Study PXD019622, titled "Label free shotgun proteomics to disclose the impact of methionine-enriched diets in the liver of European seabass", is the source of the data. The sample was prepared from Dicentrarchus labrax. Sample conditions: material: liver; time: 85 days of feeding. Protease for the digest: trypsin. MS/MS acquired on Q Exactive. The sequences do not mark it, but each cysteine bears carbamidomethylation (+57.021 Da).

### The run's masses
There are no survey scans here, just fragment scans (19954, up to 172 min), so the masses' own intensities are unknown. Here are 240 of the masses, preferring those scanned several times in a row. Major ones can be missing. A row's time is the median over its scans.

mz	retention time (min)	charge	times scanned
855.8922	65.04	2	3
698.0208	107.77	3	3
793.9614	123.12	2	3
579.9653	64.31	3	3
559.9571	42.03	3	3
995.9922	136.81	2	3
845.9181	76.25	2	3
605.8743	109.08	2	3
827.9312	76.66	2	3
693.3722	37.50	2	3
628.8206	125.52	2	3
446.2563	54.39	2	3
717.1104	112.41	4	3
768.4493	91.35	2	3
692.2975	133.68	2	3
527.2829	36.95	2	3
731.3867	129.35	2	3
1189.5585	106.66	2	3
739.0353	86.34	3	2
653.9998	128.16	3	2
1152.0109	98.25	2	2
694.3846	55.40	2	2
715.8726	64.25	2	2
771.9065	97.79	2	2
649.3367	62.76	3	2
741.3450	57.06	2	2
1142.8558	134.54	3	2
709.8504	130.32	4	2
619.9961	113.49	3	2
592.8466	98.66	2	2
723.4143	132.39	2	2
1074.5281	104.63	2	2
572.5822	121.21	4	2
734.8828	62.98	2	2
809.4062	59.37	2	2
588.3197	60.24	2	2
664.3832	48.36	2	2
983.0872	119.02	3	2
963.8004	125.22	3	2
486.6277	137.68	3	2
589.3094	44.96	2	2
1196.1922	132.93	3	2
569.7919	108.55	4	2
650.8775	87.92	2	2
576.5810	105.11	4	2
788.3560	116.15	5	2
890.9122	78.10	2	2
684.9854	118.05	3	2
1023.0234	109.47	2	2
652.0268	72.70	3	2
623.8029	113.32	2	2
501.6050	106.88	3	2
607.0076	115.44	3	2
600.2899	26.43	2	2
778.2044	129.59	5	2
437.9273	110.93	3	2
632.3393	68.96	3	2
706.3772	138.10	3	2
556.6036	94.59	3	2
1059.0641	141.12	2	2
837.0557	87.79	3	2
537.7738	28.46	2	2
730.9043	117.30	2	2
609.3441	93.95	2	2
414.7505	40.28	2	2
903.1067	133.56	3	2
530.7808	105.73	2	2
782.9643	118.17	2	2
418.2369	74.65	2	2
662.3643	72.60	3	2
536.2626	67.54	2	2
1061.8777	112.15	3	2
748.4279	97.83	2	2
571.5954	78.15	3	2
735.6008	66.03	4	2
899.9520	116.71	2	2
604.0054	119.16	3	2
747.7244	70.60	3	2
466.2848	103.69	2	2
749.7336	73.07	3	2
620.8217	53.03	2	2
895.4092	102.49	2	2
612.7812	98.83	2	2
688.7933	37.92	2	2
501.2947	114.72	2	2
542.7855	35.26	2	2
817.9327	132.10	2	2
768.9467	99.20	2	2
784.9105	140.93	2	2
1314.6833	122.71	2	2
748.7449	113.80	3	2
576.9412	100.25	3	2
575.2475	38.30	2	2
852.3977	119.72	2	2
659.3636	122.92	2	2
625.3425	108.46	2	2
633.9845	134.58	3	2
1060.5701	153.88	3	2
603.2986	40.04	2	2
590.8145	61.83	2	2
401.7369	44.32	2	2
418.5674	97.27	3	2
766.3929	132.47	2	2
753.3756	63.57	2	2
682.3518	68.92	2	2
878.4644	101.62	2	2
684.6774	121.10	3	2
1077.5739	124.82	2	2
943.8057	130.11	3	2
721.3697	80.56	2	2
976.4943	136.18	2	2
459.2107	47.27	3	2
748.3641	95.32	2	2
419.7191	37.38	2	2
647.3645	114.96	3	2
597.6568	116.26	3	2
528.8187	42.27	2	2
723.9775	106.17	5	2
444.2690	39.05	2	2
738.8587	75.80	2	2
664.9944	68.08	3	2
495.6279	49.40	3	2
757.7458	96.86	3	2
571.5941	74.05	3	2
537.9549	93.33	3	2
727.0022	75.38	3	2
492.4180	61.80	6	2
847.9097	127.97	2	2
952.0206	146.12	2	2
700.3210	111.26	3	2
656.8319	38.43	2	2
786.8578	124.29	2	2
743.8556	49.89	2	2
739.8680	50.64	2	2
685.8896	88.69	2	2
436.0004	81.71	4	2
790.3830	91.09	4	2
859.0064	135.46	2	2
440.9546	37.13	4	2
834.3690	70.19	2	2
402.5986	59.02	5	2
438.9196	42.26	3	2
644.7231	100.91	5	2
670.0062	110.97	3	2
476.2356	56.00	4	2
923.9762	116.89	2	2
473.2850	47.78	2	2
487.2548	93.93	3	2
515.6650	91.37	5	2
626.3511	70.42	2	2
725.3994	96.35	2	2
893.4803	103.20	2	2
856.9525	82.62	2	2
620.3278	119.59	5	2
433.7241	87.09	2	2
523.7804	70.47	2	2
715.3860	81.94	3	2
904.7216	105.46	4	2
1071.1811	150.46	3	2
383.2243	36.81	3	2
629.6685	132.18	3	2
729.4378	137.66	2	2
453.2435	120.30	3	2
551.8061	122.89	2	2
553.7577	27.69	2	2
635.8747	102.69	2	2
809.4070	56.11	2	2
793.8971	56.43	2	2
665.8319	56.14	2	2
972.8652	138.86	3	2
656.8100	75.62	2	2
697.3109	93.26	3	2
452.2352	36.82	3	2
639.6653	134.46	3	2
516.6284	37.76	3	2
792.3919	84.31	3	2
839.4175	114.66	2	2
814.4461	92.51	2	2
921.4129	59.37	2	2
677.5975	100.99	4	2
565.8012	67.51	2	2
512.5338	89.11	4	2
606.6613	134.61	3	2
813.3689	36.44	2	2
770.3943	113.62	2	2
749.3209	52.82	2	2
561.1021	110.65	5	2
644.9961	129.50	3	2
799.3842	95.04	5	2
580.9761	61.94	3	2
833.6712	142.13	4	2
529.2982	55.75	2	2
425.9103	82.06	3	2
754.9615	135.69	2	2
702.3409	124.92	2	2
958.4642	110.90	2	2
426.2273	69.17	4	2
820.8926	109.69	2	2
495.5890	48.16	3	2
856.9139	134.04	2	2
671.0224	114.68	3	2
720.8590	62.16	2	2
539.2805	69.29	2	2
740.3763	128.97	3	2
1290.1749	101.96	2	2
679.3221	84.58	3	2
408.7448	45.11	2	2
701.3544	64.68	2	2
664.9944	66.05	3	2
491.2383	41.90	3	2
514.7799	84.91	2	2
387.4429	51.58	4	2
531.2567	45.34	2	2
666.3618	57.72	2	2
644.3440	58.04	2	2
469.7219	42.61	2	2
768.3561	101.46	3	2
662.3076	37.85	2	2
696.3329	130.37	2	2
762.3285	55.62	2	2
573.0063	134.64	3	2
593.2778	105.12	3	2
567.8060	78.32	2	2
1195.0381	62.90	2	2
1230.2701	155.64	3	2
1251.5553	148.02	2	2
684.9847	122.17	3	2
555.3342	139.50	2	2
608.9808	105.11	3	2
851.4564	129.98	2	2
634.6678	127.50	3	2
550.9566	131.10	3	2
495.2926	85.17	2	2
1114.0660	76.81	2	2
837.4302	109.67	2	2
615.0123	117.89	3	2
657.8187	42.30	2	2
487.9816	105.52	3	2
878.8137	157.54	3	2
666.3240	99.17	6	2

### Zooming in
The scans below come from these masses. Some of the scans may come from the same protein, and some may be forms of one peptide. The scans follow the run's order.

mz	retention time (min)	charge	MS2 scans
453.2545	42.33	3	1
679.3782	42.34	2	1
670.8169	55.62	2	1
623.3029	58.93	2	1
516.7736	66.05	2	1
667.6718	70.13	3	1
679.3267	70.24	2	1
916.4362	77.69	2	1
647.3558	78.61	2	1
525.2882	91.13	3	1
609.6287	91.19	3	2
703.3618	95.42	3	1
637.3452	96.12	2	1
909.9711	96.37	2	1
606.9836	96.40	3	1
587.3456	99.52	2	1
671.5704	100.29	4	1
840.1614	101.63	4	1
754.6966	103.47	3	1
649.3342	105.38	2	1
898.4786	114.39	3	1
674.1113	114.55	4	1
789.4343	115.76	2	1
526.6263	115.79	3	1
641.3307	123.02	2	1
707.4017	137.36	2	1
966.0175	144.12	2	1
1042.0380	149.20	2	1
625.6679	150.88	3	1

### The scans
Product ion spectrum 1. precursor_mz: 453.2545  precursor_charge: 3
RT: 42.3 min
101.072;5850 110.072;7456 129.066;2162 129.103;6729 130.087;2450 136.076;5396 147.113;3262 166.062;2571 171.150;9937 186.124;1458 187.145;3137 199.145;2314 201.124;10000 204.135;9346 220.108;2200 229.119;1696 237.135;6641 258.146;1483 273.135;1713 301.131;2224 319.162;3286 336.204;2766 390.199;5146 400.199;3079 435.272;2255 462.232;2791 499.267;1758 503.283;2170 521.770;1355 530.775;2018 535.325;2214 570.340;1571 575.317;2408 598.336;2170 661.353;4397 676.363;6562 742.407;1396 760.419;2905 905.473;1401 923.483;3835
Leading candidate: VVVHYVGTLADGK
Certainty: 99%
Fragment ions: y(1) 147.113, y(2) 204.135, y(3) 319.162, y(4) 390.199, y(5) 503.283, y(7) 661.353, y(8) 760.419, y(9) 923.483, y(10)^2+ 530.775, b(2) 199.145, b(4) 435.272, b(5) 598.336, y(1)-H2O 129.103, y(1)-NH3 130.087, y(2)-H2O 186.124, y(8)-H2O 742.407, y(9)-H2O 905.473, y(10)-H2O^2+ 521.770, a(2) 171.150, a(5) 570.340, internal VH 237.135, internal VGT 258.146, internal HY-CO 273.135, internal HY 301.131, internal VVH 336.204, internal VHY 400.199, internal VVHY 499.267, imm. H 110.072, imm. Y 136.076

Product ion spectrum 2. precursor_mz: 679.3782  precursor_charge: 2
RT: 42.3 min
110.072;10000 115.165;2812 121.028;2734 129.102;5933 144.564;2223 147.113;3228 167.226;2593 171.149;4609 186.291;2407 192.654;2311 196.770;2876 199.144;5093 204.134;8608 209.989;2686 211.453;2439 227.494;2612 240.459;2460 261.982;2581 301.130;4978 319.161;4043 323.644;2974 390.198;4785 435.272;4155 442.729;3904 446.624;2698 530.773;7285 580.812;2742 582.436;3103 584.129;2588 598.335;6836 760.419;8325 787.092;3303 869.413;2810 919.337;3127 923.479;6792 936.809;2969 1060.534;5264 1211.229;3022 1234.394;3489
The same neutral mass as scan 1, at another charge and at about the same time. The peaks in common include that scan's b(5), y(1), y(2), y(3), y(4), y(8), y(9) and y(10)^2+.
Leading candidate: VVVHYVGTLADGK
Certainty: 99%
Fragment ions: y(1) 147.113, y(2) 204.134, y(3) 319.161, y(4) 390.198, y(8) 760.419, y(9) 923.479, y(10) 1060.534, y(10)^2+ 530.773, b(2) 199.144, b(4) 435.272, b(5) 598.335, y(1)-H2O 129.102, a(2) 171.149, internal HY 301.130, imm. H 110.072

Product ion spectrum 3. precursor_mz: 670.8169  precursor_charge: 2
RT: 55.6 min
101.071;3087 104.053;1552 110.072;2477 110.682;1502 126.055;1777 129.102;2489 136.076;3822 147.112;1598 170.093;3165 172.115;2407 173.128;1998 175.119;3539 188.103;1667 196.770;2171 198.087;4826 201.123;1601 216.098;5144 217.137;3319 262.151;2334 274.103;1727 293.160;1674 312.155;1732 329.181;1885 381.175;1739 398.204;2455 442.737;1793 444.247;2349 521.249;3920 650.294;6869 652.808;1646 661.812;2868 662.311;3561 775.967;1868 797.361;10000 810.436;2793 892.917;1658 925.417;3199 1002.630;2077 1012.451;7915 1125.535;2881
Leading candidate: QSLSQFEMQSR
Certainty: 99%
Fragment ions: y(1) 175.119, y(2) 262.151, y(4) 521.249, y(5) 650.294, y(6) 797.361, y(7) 925.417, y(8) 1012.451, y(9) 1125.535, b(2) 216.098, b(3) 329.181, b(2)-H2O 198.087, b(3)-NH3 312.155, b(4)-H2O 398.204, a(1) 101.071, a(2) 188.103, parent-H2O^2+ 661.812, internal SL-CO 173.128, internal SL 201.123, imm. M 104.053, parent-H2O^2+ M+1 662.311

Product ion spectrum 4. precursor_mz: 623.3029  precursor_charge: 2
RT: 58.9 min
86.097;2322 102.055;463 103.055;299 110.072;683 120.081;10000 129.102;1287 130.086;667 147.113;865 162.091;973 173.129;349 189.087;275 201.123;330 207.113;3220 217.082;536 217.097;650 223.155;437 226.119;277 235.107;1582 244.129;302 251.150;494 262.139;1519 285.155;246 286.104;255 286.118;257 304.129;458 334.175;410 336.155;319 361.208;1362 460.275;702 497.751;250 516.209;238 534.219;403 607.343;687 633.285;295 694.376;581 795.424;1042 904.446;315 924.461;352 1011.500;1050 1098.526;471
Leading candidate: FSSETSFVVDK
Certainty: 99%
Fragment ions: y(1) 147.113, y(2) 262.139, y(3) 361.208, y(4) 460.275, y(5) 607.343, y(6) 694.376, y(7) 795.424, y(8) 924.461, y(9) 1011.500, y(10) 1098.526, b(2) 235.107, y(1)-H2O 129.102, y(1)-NH3 130.086, y(2)-H2O 244.129, b(2)-H2O 217.097, b(3)-H2O 304.129, b(5)-H2O 534.219, a(2) 207.113, internal TS 189.087, internal SE 217.082, internal SFV 334.175, internal TSF 336.155, imm. E 102.055, imm. F 120.081

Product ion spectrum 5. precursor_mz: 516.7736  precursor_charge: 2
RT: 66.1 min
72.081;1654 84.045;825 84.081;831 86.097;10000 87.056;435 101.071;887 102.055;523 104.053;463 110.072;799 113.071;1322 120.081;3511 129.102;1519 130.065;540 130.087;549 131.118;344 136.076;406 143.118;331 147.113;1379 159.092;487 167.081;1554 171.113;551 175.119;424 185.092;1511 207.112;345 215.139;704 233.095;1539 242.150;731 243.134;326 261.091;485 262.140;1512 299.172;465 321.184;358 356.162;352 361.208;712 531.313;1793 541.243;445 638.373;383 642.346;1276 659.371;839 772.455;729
Leading candidate: EMLQGLVDK
Certainty: 99%
Fragment ions: y(1) 147.113, y(2) 262.140, y(3) 361.208, y(5) 531.313, y(6) 659.371, y(7) 772.455, b(2) 261.091, y(1)-H2O 129.102, y(1)-NH3 130.087, y(6)-NH3 642.346, y(6)-H2O^2+ 321.184, b(3)-H2O 356.162, b(5)-H2O 541.243, a(1) 102.055, a(2) 233.095, internal GL-CO 143.118, internal GL 171.113, internal LQ 242.150, internal LQG 299.172, imm. V 72.081, imm. E-H2O 84.045, imm. K-NH3 84.081, imm. L/I 86.097, imm. Q 101.071, imm. M 104.053

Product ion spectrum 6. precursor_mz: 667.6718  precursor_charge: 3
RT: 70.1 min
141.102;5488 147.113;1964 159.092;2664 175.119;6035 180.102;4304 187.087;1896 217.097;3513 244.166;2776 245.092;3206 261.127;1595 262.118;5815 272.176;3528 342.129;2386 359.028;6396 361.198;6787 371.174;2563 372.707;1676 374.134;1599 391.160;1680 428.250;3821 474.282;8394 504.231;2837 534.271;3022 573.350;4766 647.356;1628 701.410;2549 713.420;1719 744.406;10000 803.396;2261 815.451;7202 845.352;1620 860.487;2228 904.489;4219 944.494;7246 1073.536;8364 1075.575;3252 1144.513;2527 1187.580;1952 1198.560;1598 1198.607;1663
Leading candidate: LWGTHHAPEDIPICLNK
Certainty: 90%
Fragment ions: y(1) 147.113, y(4) 534.271, y(5) 647.356, y(6) 744.406, y(6)^2+ 372.707, y(10) 1198.607, b(7) 803.396, b(10) 1144.513, a(2) 272.176, internal PED 342.129, internal PIC 371.174, imm. W 159.092

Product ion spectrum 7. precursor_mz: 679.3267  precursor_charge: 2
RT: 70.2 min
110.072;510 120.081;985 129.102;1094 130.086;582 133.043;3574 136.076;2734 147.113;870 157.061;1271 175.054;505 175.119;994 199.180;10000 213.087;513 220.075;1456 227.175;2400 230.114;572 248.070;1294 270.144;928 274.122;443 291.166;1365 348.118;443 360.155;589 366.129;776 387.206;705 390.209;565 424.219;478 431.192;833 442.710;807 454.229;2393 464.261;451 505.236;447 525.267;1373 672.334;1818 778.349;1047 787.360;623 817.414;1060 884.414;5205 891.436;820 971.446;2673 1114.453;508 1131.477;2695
Leading candidate: LICSPDFAYGSK
Certainty: 99%
Fragment ions: y(1) 147.113, y(3) 291.166, y(4) 454.229, y(5) 525.267, y(6) 672.334, y(7) 787.360, y(8) 884.414, y(8)^2+ 442.710, y(9) 971.446, y(10) 1131.477, b(2) 227.175, b(3) 387.206, y(1)-H2O 129.102, y(1)-NH3 130.086, y(10)-NH3 1114.453, a(2) 199.180, internal PD 213.087, internal CS-CO 220.075, internal CS 248.070, internal IC 274.122, internal PDF 360.155, internal PDFA 431.192, imm. F 120.081, imm. C(cam) 133.043, imm. Y 136.076

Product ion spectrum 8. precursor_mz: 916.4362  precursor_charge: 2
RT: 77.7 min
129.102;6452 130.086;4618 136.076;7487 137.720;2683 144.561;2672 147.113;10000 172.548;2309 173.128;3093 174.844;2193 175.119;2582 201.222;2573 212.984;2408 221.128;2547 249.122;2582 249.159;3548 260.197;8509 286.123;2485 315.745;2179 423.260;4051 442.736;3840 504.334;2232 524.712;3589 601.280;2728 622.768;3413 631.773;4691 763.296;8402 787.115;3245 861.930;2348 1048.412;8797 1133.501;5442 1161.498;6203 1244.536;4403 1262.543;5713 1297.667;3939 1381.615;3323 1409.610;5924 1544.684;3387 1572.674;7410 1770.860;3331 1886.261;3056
Leading candidate: RQCTGCPGMITFYIK
Certainty: 99%
Fragment ions: y(1) 147.113, y(2) 260.197, y(3) 423.260, b(6) 763.296, b(9) 1048.412, b(9)^2+ 524.712, b(10) 1161.498, b(11) 1262.543, b(11)^2+ 631.773, b(12) 1409.610, b(13) 1572.674, y(1)-H2O 129.102, y(1)-NH3 130.086, b(11)-H2O 1244.536, b(11)-H2O^2+ 622.768, a(10) 1133.501, a(12) 1381.615, a(13) 1544.684, internal TF-CO 221.128, internal TF 249.122, internal PGM 286.123, imm. Y 136.076

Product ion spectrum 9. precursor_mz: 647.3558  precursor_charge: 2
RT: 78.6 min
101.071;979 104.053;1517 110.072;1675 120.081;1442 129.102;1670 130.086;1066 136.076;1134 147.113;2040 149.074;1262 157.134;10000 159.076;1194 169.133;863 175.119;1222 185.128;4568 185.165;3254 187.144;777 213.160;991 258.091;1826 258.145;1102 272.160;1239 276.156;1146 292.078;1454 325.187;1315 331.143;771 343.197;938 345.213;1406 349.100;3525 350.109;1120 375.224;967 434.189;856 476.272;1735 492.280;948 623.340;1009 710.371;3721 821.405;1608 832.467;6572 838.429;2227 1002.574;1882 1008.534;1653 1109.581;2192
Leading candidate: AITGLQSFTVEK
Certainty: 99%
Fragment ions: y(1) 147.113, y(2) 276.156, y(3) 375.224, y(4) 476.272, y(5) 623.340, y(6) 710.371, y(7) 838.429, y(9) 1008.534, y(10) 1109.581, b(2) 185.128, b(4) 343.197, y(1)-H2O 129.102, y(1)-NH3 130.086, y(2)-H2O 258.145, y(7)-NH3 821.405, b(4)-H2O 325.187, a(2) 157.134, internal TG 159.076, internal ITG 272.160, imm. Q 101.071, imm. F 120.081

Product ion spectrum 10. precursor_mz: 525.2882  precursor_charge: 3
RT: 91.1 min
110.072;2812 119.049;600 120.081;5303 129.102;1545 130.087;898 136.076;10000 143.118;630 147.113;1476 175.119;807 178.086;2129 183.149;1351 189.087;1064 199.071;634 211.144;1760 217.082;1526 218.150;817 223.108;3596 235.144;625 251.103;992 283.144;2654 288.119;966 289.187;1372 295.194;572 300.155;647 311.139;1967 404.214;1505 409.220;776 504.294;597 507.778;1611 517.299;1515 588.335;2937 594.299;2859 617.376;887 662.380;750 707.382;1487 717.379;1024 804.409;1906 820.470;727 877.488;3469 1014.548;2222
Leading candidate: YSPLVHGLIGQFSR
Certainty: 99%
Fragment ions: y(1) 175.119, y(3) 409.220, y(5) 594.299, y(6) 707.382, y(7) 820.470, y(8) 877.488, y(9) 1014.548, y(9)^2+ 507.778, y(12)^2+ 662.380, b(2) 251.103, a(2) 223.108, internal PL-CO 183.149, internal PL 211.144, internal PLVHG 504.294, internal PLVHGL 617.376, imm. H 110.072, imm. F 120.081, imm. Y 136.076
Probable second peptide in the scan: FYVADTASEALDAAK (3+, m/z 524.59): y(1) 147.113, y(2) 218.150, y(3) 289.187, b(2) 311.139, y(4) 404.214, y(5) 517.299, y(6) 588.335, y(7) 717.379, y(8) 804.409

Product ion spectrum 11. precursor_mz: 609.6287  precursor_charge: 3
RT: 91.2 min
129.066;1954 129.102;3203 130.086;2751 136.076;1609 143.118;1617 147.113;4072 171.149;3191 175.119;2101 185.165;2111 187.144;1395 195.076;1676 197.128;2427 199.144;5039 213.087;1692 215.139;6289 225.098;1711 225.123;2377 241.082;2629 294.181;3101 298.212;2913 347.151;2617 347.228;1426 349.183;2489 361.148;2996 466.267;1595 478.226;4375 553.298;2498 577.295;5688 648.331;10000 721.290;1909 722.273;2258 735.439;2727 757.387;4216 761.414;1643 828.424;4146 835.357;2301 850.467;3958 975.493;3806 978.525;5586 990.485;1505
Leading candidate: QEEQSHLFAGFSTAFK
Certainty: 90%
Fragment ions: y(1) 147.113, y(2) 294.181, y(4) 466.267, y(5) 553.298, y(7) 757.387, y(8) 828.424, y(9) 975.493, y(1)-H2O 129.102, y(1)-NH3 130.086, y(4)-NH3^2+ 225.123, y(12)-NH3^2+ 648.331, b(2)-NH3 241.082, b(6)-H2O 721.290, b(6)-NH3 722.273, b(6)-H2O^2+ 361.148, b(7)-NH3 835.357, internal AG 129.066, internal SH 225.098

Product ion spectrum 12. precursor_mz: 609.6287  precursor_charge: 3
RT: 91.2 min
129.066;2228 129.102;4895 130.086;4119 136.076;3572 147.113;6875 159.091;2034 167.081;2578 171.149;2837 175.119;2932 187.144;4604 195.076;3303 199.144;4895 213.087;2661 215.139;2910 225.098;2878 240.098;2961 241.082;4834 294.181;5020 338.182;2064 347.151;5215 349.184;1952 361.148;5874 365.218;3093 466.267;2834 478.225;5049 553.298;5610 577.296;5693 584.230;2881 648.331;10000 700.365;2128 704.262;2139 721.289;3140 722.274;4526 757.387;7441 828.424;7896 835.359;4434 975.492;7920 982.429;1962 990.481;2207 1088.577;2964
The same precursor as scan 11 and at about the same time. The peaks in common include scan 11's y(1), y(2), y(4), y(5), y(7), y(8) and y(9).
Leading candidate: QEEQSHLFAGFSTAFK
Certainty: 99%
Fragment ions: y(1) 147.113, y(2) 294.181, y(3) 365.218, y(4) 466.267, y(5) 553.298, y(6) 700.365, y(7) 757.387, y(8) 828.424, y(9) 975.492, y(10) 1088.577, y(1)-H2O 129.102, y(1)-NH3 130.086, y(12)-NH3^2+ 648.331, b(2)-H2O 240.098, b(2)-NH3 241.082, b(5)-H2O 584.230, b(6)-H2O 721.289, b(6)-NH3 722.274, b(6)-H2O^2+ 361.148, b(7)-NH3 835.359, b(8)-NH3 982.429, internal AG 129.066, internal SH 225.098, internal SHL 338.182

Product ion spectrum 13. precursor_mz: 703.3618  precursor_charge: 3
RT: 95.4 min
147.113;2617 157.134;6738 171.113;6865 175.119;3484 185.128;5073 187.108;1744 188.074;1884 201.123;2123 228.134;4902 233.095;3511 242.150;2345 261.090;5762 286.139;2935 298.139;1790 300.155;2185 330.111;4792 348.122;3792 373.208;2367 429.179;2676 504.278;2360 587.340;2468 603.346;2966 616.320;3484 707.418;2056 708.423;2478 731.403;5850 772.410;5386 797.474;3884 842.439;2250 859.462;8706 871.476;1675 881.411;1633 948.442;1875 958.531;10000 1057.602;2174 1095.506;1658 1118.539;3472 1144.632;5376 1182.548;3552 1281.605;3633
Leading candidate: IATELGLEVSFADCTKPEK
Certainty: 90%
Fragment ions: y(1) 147.113, y(3) 373.208, y(3)^2+ 187.108, y(8) 948.442, y(9) 1095.506, y(10) 1182.548, y(11) 1281.605, b(2) 185.128, y(4)-H2O^2+ 242.150, a(2) 157.134, internal ELG 300.155

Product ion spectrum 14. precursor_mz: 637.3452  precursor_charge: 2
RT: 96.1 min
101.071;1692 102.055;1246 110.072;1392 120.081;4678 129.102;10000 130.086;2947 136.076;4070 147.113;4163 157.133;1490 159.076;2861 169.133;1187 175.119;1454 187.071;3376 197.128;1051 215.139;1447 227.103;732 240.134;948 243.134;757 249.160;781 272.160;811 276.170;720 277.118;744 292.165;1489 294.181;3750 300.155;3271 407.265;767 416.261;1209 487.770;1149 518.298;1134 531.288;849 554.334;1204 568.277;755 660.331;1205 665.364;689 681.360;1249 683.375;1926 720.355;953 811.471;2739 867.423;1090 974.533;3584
Leading candidate: DAIYKEFIFK
Certainty: 99%
Fragment ions: y(1) 147.113, y(2) 294.181, y(3) 407.265, y(4) 554.334, y(5) 683.375, y(6) 811.471, y(7) 974.533, y(7)^2+ 487.770, b(2) 187.071, b(3) 300.155, b(6) 720.355, b(7) 867.423, y(1)-H2O 129.102, y(1)-NH3 130.086, y(2)-H2O 276.170, y(5)-H2O 665.364, a(2) 159.076, a(3) 272.160, internal EF 277.118, internal YK 292.165, internal KEFI 518.298, internal YKEF 568.277, imm. E 102.055, imm. F 120.081, imm. Y 136.076

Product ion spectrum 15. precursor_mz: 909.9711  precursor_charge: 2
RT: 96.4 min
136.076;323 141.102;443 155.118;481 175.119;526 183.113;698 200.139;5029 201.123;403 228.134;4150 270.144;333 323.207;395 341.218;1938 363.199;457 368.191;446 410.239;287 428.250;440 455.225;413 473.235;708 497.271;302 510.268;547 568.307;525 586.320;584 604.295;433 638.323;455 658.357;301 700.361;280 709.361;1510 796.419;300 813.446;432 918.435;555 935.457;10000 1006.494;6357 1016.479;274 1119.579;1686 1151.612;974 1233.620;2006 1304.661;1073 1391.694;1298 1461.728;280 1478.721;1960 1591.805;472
Leading candidate: NILSSANLAPEAQFSTR
Certainty: 99%
Fragment ions: y(1) 175.119, y(3) 363.199, y(4) 510.268, y(5) 638.323, y(6) 709.361, y(8) 935.457, y(9) 1006.494, y(10) 1119.579, y(11) 1233.620, y(12) 1304.661, y(13) 1391.694, y(14) 1478.721, y(15) 1591.805, b(2) 228.134, b(3) 341.218, b(4) 428.250, b(6) 586.320, b(7) 700.361, b(8) 813.446, y(8)-NH3 918.435, b(3)-H2O 323.207, b(4)-H2O 410.239, b(5)-H2O 497.271, b(6)-H2O 568.307, a(2) 200.139, internal LS-H2O 183.113, internal LS 201.123

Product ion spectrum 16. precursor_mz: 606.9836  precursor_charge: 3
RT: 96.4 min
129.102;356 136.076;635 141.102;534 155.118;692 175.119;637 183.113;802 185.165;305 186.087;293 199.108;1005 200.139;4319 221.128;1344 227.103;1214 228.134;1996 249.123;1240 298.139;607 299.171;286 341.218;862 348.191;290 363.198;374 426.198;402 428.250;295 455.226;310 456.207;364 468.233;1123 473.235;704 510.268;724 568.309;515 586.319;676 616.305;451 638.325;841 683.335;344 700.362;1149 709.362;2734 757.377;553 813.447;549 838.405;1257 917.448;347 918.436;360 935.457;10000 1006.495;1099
The same neutral mass as scan 15, in a different charge state and at about the same time. Recurring here: that scan's b(8), y(1), y(3), y(4), y(5), y(6), y(8) and y(9).
Leading candidate: NILSSANLAPEAQFSTR
Certainty: 99%
Fragment ions: y(1) 175.119, y(3) 363.198, y(4) 510.268, y(5) 638.325, y(6) 709.362, y(7) 838.405, y(8) 935.457, y(8)^2+ 468.233, y(9) 1006.495, b(2) 228.134, b(3) 341.218, b(4) 428.250, b(6) 586.319, b(7) 700.362, b(8) 813.447, y(8)-H2O 917.448, y(8)-NH3 918.436, b(6)-H2O 568.309, b(7)-NH3 683.335, a(2) 200.139, internal AN 186.087, internal PE-CO 199.108, internal PE 227.103, internal APE 298.139, internal ANL 299.171, internal PEAQ 426.198

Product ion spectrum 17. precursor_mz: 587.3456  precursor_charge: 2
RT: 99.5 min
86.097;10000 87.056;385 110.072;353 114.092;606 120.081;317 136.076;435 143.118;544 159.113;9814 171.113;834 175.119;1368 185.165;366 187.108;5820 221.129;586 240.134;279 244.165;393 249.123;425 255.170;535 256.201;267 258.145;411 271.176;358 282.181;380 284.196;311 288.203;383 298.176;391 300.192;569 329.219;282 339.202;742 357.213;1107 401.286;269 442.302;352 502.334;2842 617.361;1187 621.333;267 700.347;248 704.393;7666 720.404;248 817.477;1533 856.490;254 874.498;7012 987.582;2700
Leading candidate: SVLGISDTLIR
Certainty: 99%
Fragment ions: y(1) 175.119, y(2) 288.203, y(3) 401.286, y(4) 502.334, y(5) 617.361, y(6) 704.393, y(7) 817.477, y(8) 874.498, y(9) 987.582, b(2) 187.108, b(3) 300.192, b(4) 357.213, y(2)-NH3 271.176, y(8)-H2O 856.490, b(3)-H2O 282.181, b(4)-H2O 339.202, a(2) 159.113, a(4) 329.219, internal LG-CO 143.118, internal LG 171.113, internal GIS-H2O 240.134, internal GIS 258.145, internal LGI 284.196, imm. L/I 86.097

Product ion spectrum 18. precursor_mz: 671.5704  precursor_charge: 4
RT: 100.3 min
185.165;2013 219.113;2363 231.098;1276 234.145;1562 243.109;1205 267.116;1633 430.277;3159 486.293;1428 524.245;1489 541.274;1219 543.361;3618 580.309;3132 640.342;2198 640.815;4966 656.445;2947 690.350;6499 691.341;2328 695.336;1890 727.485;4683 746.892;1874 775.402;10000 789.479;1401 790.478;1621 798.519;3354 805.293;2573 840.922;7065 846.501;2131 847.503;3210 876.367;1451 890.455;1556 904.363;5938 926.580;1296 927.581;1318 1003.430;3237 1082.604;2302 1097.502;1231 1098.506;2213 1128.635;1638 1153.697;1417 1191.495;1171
Leading candidate: YMNGHSDVVMGLVSLNRDDLYER
Certainty: 90%
Fragment ions: y(4) 580.309, y(5) 695.336, y(10)^2+ 640.815, y(11)^2+ 690.350, y(12)^2+ 746.892, y(13)^2+ 775.402, y(14)^2+ 840.922, y(15)^2+ 890.455, b(7) 805.293, b(8) 904.363, b(9) 1003.430, b(11) 1191.495, a(2) 267.116, a(8) 876.367
Probable second peptide in the scan: QVNQAVSNQDQAALLAALR (3+, m/z 670.70): y(4) 430.277, b(5) 541.274, y(5) 543.361, b(6) 640.342, y(6) 656.445, y(7) 727.485, y(8) 798.519, y(9) 926.580

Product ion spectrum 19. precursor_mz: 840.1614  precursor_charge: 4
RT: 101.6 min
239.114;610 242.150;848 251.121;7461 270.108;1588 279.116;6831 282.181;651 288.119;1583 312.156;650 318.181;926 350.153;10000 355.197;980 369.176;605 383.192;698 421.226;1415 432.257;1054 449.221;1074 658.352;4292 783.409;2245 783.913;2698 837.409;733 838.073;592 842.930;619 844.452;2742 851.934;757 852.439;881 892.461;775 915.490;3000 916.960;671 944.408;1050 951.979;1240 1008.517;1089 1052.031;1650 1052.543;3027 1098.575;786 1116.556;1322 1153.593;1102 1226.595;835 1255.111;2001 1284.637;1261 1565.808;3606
Leading candidate: MFAVAESLGGYESLAEHPAIMTHASVPEKER
Certainty: 99%
Fragment ions: y(3) 432.257, y(5) 658.352, y(7) 844.452, y(8) 915.490, y(9) 1052.543, y(10) 1153.593, y(11) 1284.637, y(14) 1565.808, y(14)^2+ 783.409, y(15)^2+ 851.934, y(17)^2+ 951.979, y(18)^2+ 1008.517, y(19)^2+ 1052.031, y(20)^2+ 1116.556, y(22)^2+ 1226.595, y(23)^2+ 1255.111, b(2) 279.116, b(3) 350.153, b(4) 449.221, y(15)-H2O^2+ 842.930, a(2) 251.121, a(4) 421.226, internal TH 239.114, internal AVA 242.150, internal AES-H2O 270.108, internal PAI 282.181, internal AES 288.119, internal FAV 318.181, internal PEK 355.197, y(14)^2+ M+1 783.913, y(15)^2+ M+1 852.439

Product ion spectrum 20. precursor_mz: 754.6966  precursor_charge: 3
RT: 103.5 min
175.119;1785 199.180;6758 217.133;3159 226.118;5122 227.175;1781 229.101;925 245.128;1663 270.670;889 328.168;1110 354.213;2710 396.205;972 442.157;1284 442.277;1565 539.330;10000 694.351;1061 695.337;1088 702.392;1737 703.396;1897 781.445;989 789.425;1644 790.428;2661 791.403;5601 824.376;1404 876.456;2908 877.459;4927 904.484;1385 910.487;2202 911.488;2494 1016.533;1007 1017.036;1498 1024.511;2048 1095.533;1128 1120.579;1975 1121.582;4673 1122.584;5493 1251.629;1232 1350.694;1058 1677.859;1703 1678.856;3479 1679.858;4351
Leading candidate: AFSPENLSAPGGDDLPYEVQR
Certainty: 60%
Fragment ions: y(1) 175.119, y(5) 694.351, y(6) 791.403, y(6)^2+ 396.205, y(7) 904.484

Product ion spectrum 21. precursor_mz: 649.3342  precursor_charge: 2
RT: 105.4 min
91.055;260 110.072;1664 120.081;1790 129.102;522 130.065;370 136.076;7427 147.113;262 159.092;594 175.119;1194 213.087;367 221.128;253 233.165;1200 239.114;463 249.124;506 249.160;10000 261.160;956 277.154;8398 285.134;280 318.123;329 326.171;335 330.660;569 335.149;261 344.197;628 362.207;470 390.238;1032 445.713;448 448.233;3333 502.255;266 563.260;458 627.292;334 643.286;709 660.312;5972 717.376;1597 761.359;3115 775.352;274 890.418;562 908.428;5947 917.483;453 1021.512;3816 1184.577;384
Leading candidate: IYIFTPDLCR
Certainty: 99%
Fragment ions: y(1) 175.119, y(2) 335.149, y(3) 448.233, y(4) 563.260, y(5) 660.312, y(5)^2+ 330.660, y(6) 761.359, y(7) 908.428, y(8) 1021.512, y(9) 1184.577, b(2) 277.154, b(3) 390.238, y(2)-NH3 318.123, y(5)-NH3 643.286, y(7)-H2O 890.418, y(7)-H2O^2+ 445.713, y(8)-H2O^2+ 502.255, a(2) 249.160, internal PD 213.087, internal FT-CO 221.128, internal IF-CO 233.165, internal FT 249.124, internal IF 261.160, internal PDL 326.171, internal IFT-H2O 344.197, internal IFT 362.207, imm. F 120.081, imm. Y 136.076

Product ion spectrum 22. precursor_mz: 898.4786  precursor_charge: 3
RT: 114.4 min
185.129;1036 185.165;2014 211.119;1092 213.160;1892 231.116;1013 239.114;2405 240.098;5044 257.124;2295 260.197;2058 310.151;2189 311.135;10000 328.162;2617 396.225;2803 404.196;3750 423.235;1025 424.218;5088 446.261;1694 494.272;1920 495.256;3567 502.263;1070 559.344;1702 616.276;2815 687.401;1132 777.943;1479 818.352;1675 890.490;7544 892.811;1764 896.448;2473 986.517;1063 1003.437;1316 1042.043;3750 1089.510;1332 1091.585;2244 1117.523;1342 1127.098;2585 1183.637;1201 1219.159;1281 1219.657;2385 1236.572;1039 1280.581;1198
Leading candidate: QQALAVSTDPEHRFELALQLGELK
Certainty: 90%
Fragment ions: y(2) 260.197, y(4) 446.261, y(5) 559.344, y(6) 687.401, y(15)^2+ 890.490, y(18)^2+ 1042.043, y(19)^2+ 1091.585, y(20)^2+ 1127.098, y(21)^2+ 1183.637, y(22)^2+ 1219.159, b(2) 257.124, b(3) 328.162, b(2)-H2O 239.114, b(2)-NH3 240.098, b(3)-H2O 310.151, b(3)-NH3 311.135, b(4)-H2O 423.235, b(4)-NH3 424.218, b(5)-H2O 494.272, b(5)-NH3 495.256, b(9)-H2O 896.448, parent-NH3^3+ 892.811, internal AL 185.129, y(22)^2+ M+1 1219.657
Probable second peptide in the scan: IVMSEFGTIAMPDPCK (2+, m/z 898.42): b(2) 213.160, y(3) 404.196, y(5) 616.276, y(7) 818.352, y(10) 1089.510, y(11) 1236.572

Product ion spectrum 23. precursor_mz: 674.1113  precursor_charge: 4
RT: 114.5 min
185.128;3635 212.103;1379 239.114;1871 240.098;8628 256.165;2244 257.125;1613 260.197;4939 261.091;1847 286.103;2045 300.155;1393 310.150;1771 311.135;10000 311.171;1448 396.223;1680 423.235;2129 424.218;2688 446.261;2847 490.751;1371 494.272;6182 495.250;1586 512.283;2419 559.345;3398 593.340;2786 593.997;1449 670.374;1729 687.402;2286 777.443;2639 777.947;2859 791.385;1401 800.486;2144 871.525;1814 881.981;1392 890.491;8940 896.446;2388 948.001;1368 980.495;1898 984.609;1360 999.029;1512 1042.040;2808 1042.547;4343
The same neutral mass as scan 22, at another charge and at about the same time. Recurring here: scan 22's b(2), y(2), y(4), y(5), y(6), y(15)^2+ and y(18)^2+.
Leading candidate: QQALAVSTDPEHRFELALQLGELK
Certainty: 99%
Fragment ions: y(2) 260.197, y(4) 446.261, y(5) 559.345, y(6) 687.402, y(7) 800.486, y(8) 871.525, y(9) 984.609, y(13)^2+ 777.443, y(15)^2+ 890.491, y(15)^3+ 593.997, y(16)^2+ 948.001, y(18)^2+ 1042.040, b(2) 257.125, b(5) 512.283, y(6)-NH3 670.374, y(15)-NH3^2+ 881.981, b(2)-H2O 239.114, b(2)-NH3 240.098, b(3)-H2O 310.150, b(3)-NH3 311.135, b(4)-H2O 423.235, b(4)-NH3 424.218, b(5)-H2O 494.272, b(6)-H2O 593.340, b(9)-H2O 896.446, internal AL 185.128, internal ALA 256.165, internal LGE 300.155, y(13)^2+ M+1 777.947, y(18)^2+ M+1 1042.547

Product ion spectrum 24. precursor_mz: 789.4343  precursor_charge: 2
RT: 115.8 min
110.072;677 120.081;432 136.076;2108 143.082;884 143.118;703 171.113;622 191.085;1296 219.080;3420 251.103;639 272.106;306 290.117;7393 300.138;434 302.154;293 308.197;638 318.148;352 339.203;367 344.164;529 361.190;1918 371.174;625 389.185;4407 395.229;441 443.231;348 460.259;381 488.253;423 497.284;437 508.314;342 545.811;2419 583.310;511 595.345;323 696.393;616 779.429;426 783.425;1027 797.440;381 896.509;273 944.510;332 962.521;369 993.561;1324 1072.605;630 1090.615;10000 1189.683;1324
Leading candidate: SMAVVPPISLSTTFK
Certainty: 99%
Fragment ions: y(3) 395.229, y(5) 583.310, y(6) 696.393, y(7) 783.425, y(8) 896.509, y(9) 993.561, y(9)^2+ 497.284, y(10) 1090.615, y(10)^2+ 545.811, y(11) 1189.683, y(11)^2+ 595.345, b(2) 219.080, b(3) 290.117, b(4) 389.185, b(5) 488.253, y(10)-H2O 1072.605, b(3)-H2O 272.106, b(4)-H2O 371.174, a(2) 191.085, a(4) 361.190, a(5) 460.259, internal AV-CO 143.118, internal AV 171.113, internal MAV 302.154, internal PPI 308.197, internal PPISL 508.314, imm. F 120.081

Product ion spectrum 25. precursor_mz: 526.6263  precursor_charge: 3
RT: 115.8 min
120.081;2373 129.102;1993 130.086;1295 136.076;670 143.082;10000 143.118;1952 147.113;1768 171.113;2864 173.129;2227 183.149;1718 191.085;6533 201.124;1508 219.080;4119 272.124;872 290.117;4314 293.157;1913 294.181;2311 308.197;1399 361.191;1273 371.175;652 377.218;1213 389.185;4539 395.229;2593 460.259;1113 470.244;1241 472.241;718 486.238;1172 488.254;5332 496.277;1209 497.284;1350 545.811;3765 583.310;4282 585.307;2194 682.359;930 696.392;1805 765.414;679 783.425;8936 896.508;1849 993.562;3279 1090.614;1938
Same neutral mass as scan 24, at another charge and at about the same time. Shared peaks include scan 24's y(5), y(6), y(7), y(8), y(9), y(9)^2+, y(10) and y(10)^2+.
Leading candidate: SMAVVPPISLSTTFK
Certainty: 99%
Fragment ions: y(1) 147.113, y(2) 294.181, y(3) 395.229, y(4) 496.277, y(5) 583.310, y(6) 696.392, y(7) 783.425, y(8) 896.508, y(9) 993.562, y(9)^2+ 497.284, y(10) 1090.614, y(10)^2+ 545.811, b(2) 219.080, b(3) 290.117, b(4) 389.185, b(5) 488.254, b(6) 585.307, b(7) 682.359, y(1)-H2O 129.102, y(1)-NH3 130.086, y(3)-H2O 377.218, y(7)-H2O 765.414, b(4)-H2O 371.175, b(5)-H2O 470.244, a(2) 191.085, a(4) 361.191, a(5) 460.259, internal AV-CO 143.118, internal AV 171.113, internal IS-CO 173.129, internal IS 201.124, internal PPI 308.197, imm. F 120.081

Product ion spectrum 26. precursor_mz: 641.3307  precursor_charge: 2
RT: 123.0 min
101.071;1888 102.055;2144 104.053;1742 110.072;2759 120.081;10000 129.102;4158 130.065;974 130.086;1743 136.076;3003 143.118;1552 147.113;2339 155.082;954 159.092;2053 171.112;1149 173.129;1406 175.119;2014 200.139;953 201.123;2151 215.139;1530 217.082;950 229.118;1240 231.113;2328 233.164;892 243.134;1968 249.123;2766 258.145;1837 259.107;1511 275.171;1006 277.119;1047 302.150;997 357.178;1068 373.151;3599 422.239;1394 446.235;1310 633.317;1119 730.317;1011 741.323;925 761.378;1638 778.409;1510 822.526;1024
Leading candidate: EFNLNELFQK
Certainty: 90%
Fragment ions: y(1) 147.113, y(2) 275.171, y(3) 422.239, y(6) 778.409, b(2) 277.119, y(1)-H2O 129.102, y(1)-NH3 130.086, y(2)-NH3 258.145, y(6)-NH3 761.378, b(2)-H2O 259.107, b(3)-H2O 373.151, a(1) 102.055, a(2) 249.123, internal EL-CO 215.139, internal EL 243.134, internal LNE 357.178, imm. Q 101.071, imm. F 120.081

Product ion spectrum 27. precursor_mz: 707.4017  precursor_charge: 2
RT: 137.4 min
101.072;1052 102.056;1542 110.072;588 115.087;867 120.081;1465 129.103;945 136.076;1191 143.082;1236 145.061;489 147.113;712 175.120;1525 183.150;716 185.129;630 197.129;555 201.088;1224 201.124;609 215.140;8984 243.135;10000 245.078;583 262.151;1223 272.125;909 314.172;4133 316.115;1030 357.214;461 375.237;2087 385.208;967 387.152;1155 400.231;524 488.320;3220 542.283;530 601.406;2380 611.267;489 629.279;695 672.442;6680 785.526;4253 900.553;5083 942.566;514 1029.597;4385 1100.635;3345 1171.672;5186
Leading candidate: LEAAEDIALLLSR
Certainty: 99%
Fragment ions: y(1) 175.120, y(2) 262.151, y(3) 375.237, y(4) 488.320, y(5) 601.406, y(6) 672.442, y(7) 785.526, y(8) 900.553, y(9) 1029.597, y(10) 1100.635, y(11) 1171.672, b(2) 243.135, b(3) 314.172, b(4) 385.208, b(6) 629.279, b(6)-H2O 611.267, a(2) 215.140, a(4) 357.214, internal AA-CO 115.087, internal AA 143.082, internal IA 185.129, internal EA 201.088, internal LS 201.124, internal ED 245.078, internal EAA 272.125, internal AED 316.115, internal AAED 387.152, imm. E 102.056

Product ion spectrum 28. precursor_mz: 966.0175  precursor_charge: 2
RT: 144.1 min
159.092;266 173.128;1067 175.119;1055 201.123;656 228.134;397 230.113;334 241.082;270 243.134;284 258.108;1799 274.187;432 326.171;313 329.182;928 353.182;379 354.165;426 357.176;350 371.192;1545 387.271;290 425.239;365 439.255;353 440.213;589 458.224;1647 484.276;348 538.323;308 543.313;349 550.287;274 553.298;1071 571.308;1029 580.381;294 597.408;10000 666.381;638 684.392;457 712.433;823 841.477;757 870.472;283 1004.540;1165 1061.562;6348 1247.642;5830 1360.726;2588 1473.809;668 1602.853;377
Leading candidate: TVQELLWGYEDPLLVR
Certainty: 99%
Fragment ions: y(1) 175.119, y(2) 274.187, y(3) 387.271, y(5) 597.408, y(6) 712.433, y(7) 841.477, y(8) 1004.540, y(9) 1061.562, y(10) 1247.642, y(11) 1360.726, y(12) 1473.809, y(13) 1602.853, b(2) 201.123, b(3) 329.182, b(4) 458.224, b(5) 571.308, b(6) 684.392, b(7) 870.472, y(5)-NH3 580.381, b(4)-H2O 440.213, b(5)-H2O 553.298, b(6)-H2O 666.381, a(2) 173.128, a(5) 543.313, internal VQ 228.134, internal QE-CO 230.113, internal EL 243.134, internal QE 258.108, internal DPL 326.171, internal QEL-H2O 353.182, internal VQE 357.176, internal QEL 371.192, internal DPLL 439.255, internal QELL 484.276, imm. W 159.092

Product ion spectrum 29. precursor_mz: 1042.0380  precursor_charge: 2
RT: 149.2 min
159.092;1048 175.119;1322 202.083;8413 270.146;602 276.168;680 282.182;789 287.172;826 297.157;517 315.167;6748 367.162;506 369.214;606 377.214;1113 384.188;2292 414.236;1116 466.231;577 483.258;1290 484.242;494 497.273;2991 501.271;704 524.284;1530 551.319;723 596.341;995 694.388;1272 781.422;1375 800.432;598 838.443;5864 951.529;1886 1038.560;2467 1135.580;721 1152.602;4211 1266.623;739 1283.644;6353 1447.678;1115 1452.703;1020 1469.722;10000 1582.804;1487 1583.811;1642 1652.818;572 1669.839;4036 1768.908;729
Leading candidate: SNLVSIWMNSIGSGLFTTR
Certainty: 99%
Fragment ions: y(1) 175.119, y(2) 276.168, y(3) 377.214, y(4) 524.284, y(6) 694.388, y(7) 781.422, y(8) 838.443, y(9) 951.529, y(10) 1038.560, y(11) 1152.602, y(12) 1283.644, y(13) 1469.722, y(14) 1582.804, y(15) 1669.839, y(16) 1768.908, b(2) 202.083, b(3) 315.167, b(4) 414.236, b(5) 501.271, b(7) 800.432, y(11)-NH3 1135.580, y(12)-NH3 1266.623, y(13)-NH3 1452.703, y(15)-NH3 1652.818, b(3)-H2O 297.157, b(5)-H2O 483.258, b(5)-NH3 484.242, b(6)-H2O 596.341, a(3) 287.172, imm. W 159.092, y(14) M+1 1583.811

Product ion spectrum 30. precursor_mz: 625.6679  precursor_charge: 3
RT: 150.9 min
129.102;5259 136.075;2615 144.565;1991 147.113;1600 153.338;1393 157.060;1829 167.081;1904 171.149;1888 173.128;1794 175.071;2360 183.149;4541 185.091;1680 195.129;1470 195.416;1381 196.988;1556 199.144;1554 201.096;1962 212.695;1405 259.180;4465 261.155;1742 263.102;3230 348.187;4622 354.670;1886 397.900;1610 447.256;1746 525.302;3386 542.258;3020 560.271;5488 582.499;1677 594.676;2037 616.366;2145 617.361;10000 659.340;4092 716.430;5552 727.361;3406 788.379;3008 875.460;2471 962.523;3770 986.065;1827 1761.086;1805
Leading candidate: SDPISQVMTTVVGLVSNK
Certainty: 90%
Fragment ions: y(1) 147.113, y(2) 261.155, y(3) 348.187, y(4) 447.256, y(6) 617.361, y(7) 716.430, b(7) 727.361, y(1)-H2O 129.102, a(2) 175.071, internal PISQV 525.302

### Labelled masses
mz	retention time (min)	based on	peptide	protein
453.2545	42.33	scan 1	VVVHYVGTLADGK	peptidylprolyl isomerase (A0A8C4IBI9)
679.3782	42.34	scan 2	VVVHYVGTLADGK	peptidylprolyl isomerase (A0A8C4IBI9)
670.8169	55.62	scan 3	QSLSQFEMQSR	cpsf6
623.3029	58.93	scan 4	FSSETSFVVDK	arcn1b
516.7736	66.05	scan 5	EMLQGLVDK	ganabb
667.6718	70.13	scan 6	LWGTHHAPEDIPICLNK	alcohol dehydrogenase (NADP(+)) (A0A8P4KMF4)
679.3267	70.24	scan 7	LICSPDFAYGSK	peptidylprolyl isomerase (A0A8C4IBI9)
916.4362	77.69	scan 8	RQCTGCPGMITFYIK	cth
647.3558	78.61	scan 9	AITGLQSFTVEK	gcdha
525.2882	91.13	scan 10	YSPLVHGLIGQFSR	itih2
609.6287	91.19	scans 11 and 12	QEEQSHLFAGFSTAFK	cth
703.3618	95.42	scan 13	IATELGLEVSFADCTKPEK	cth
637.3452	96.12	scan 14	DAIYKEFIFK	pcbd1
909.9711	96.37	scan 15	NILSSANLAPEAQFSTR	ganabb
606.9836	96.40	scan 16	NILSSANLAPEAQFSTR	ganabb
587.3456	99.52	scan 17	SVLGISDTLIR	cth
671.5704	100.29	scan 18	YMNGHSDVVMGLVSLNRDDLYER	cth
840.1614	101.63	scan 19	MFAVAESLGGYESLAEHPAIMTHASVPEKER	cth
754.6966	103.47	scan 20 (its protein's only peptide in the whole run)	AFSPENLSAPGGDDLPYEVQR (uncertain)	aspa, if the peptide is right (rests on one peptide)
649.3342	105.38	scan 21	IYIFTPDLCR	Lysosome membrane protein 2 (A0A8C4F2D3)
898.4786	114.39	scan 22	QQALAVSTDPEHRFELALQLGELK	copb2
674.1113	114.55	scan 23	QQALAVSTDPEHRFELALQLGELK	copb2
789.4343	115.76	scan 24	SMAVVPPISLSTTFK	cth
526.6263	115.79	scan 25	SMAVVPPISLSTTFK	cth
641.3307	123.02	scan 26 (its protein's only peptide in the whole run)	EFNLNELFQK	Thioredoxin-related transmembrane protein 2a (A0A8P4FWT7) (rests on one peptide)
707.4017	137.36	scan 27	LEAAEDIALLLSR	Prohibitin (A0A8P4G4F4)
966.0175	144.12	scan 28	TVQELLWGYEDPLLVR	Lysosome membrane protein 2 (A0A8C4F2D3)
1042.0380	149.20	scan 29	SNLVSIWMNSIGSGLFTTR	Lysosome membrane protein 2 (A0A8C4F2D3)
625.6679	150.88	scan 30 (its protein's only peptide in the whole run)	SDPISQVMTTVVGLVSNK	macc1 (rests on one peptide)

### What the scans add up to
- Scans 1, 2 and 7: 2 peptides of peptidylprolyl isomerase (LOC127377443, A0A8C4IBI9). These scans cover residues 23-35 and 75-86 of its 109 residues.
- Scans 5, 15 and 16: 2 peptides of Neutral alpha-glucosidase AB (ganabb, A0A8P4GE01). These scans cover residues 466-474 and 883-899 of its 957 residues.
- Scans 8, 11, 12, 13, 17, 18, 19, 24 and 25: 7 peptides of Cystathionine gamma-lyase (cth, A0A8P4GIV2). These scans cover residues 7-22, 40-54, 130-148, 220-242, 312-326 and 341-382 of its 409 residues.
- Scans 21, 28 and 29: 3 peptides of Lysosome membrane protein 2 (LOC127370461, A0A8C4F2D3). These scans cover residues 156-190 and 269-278 of its 520 residues.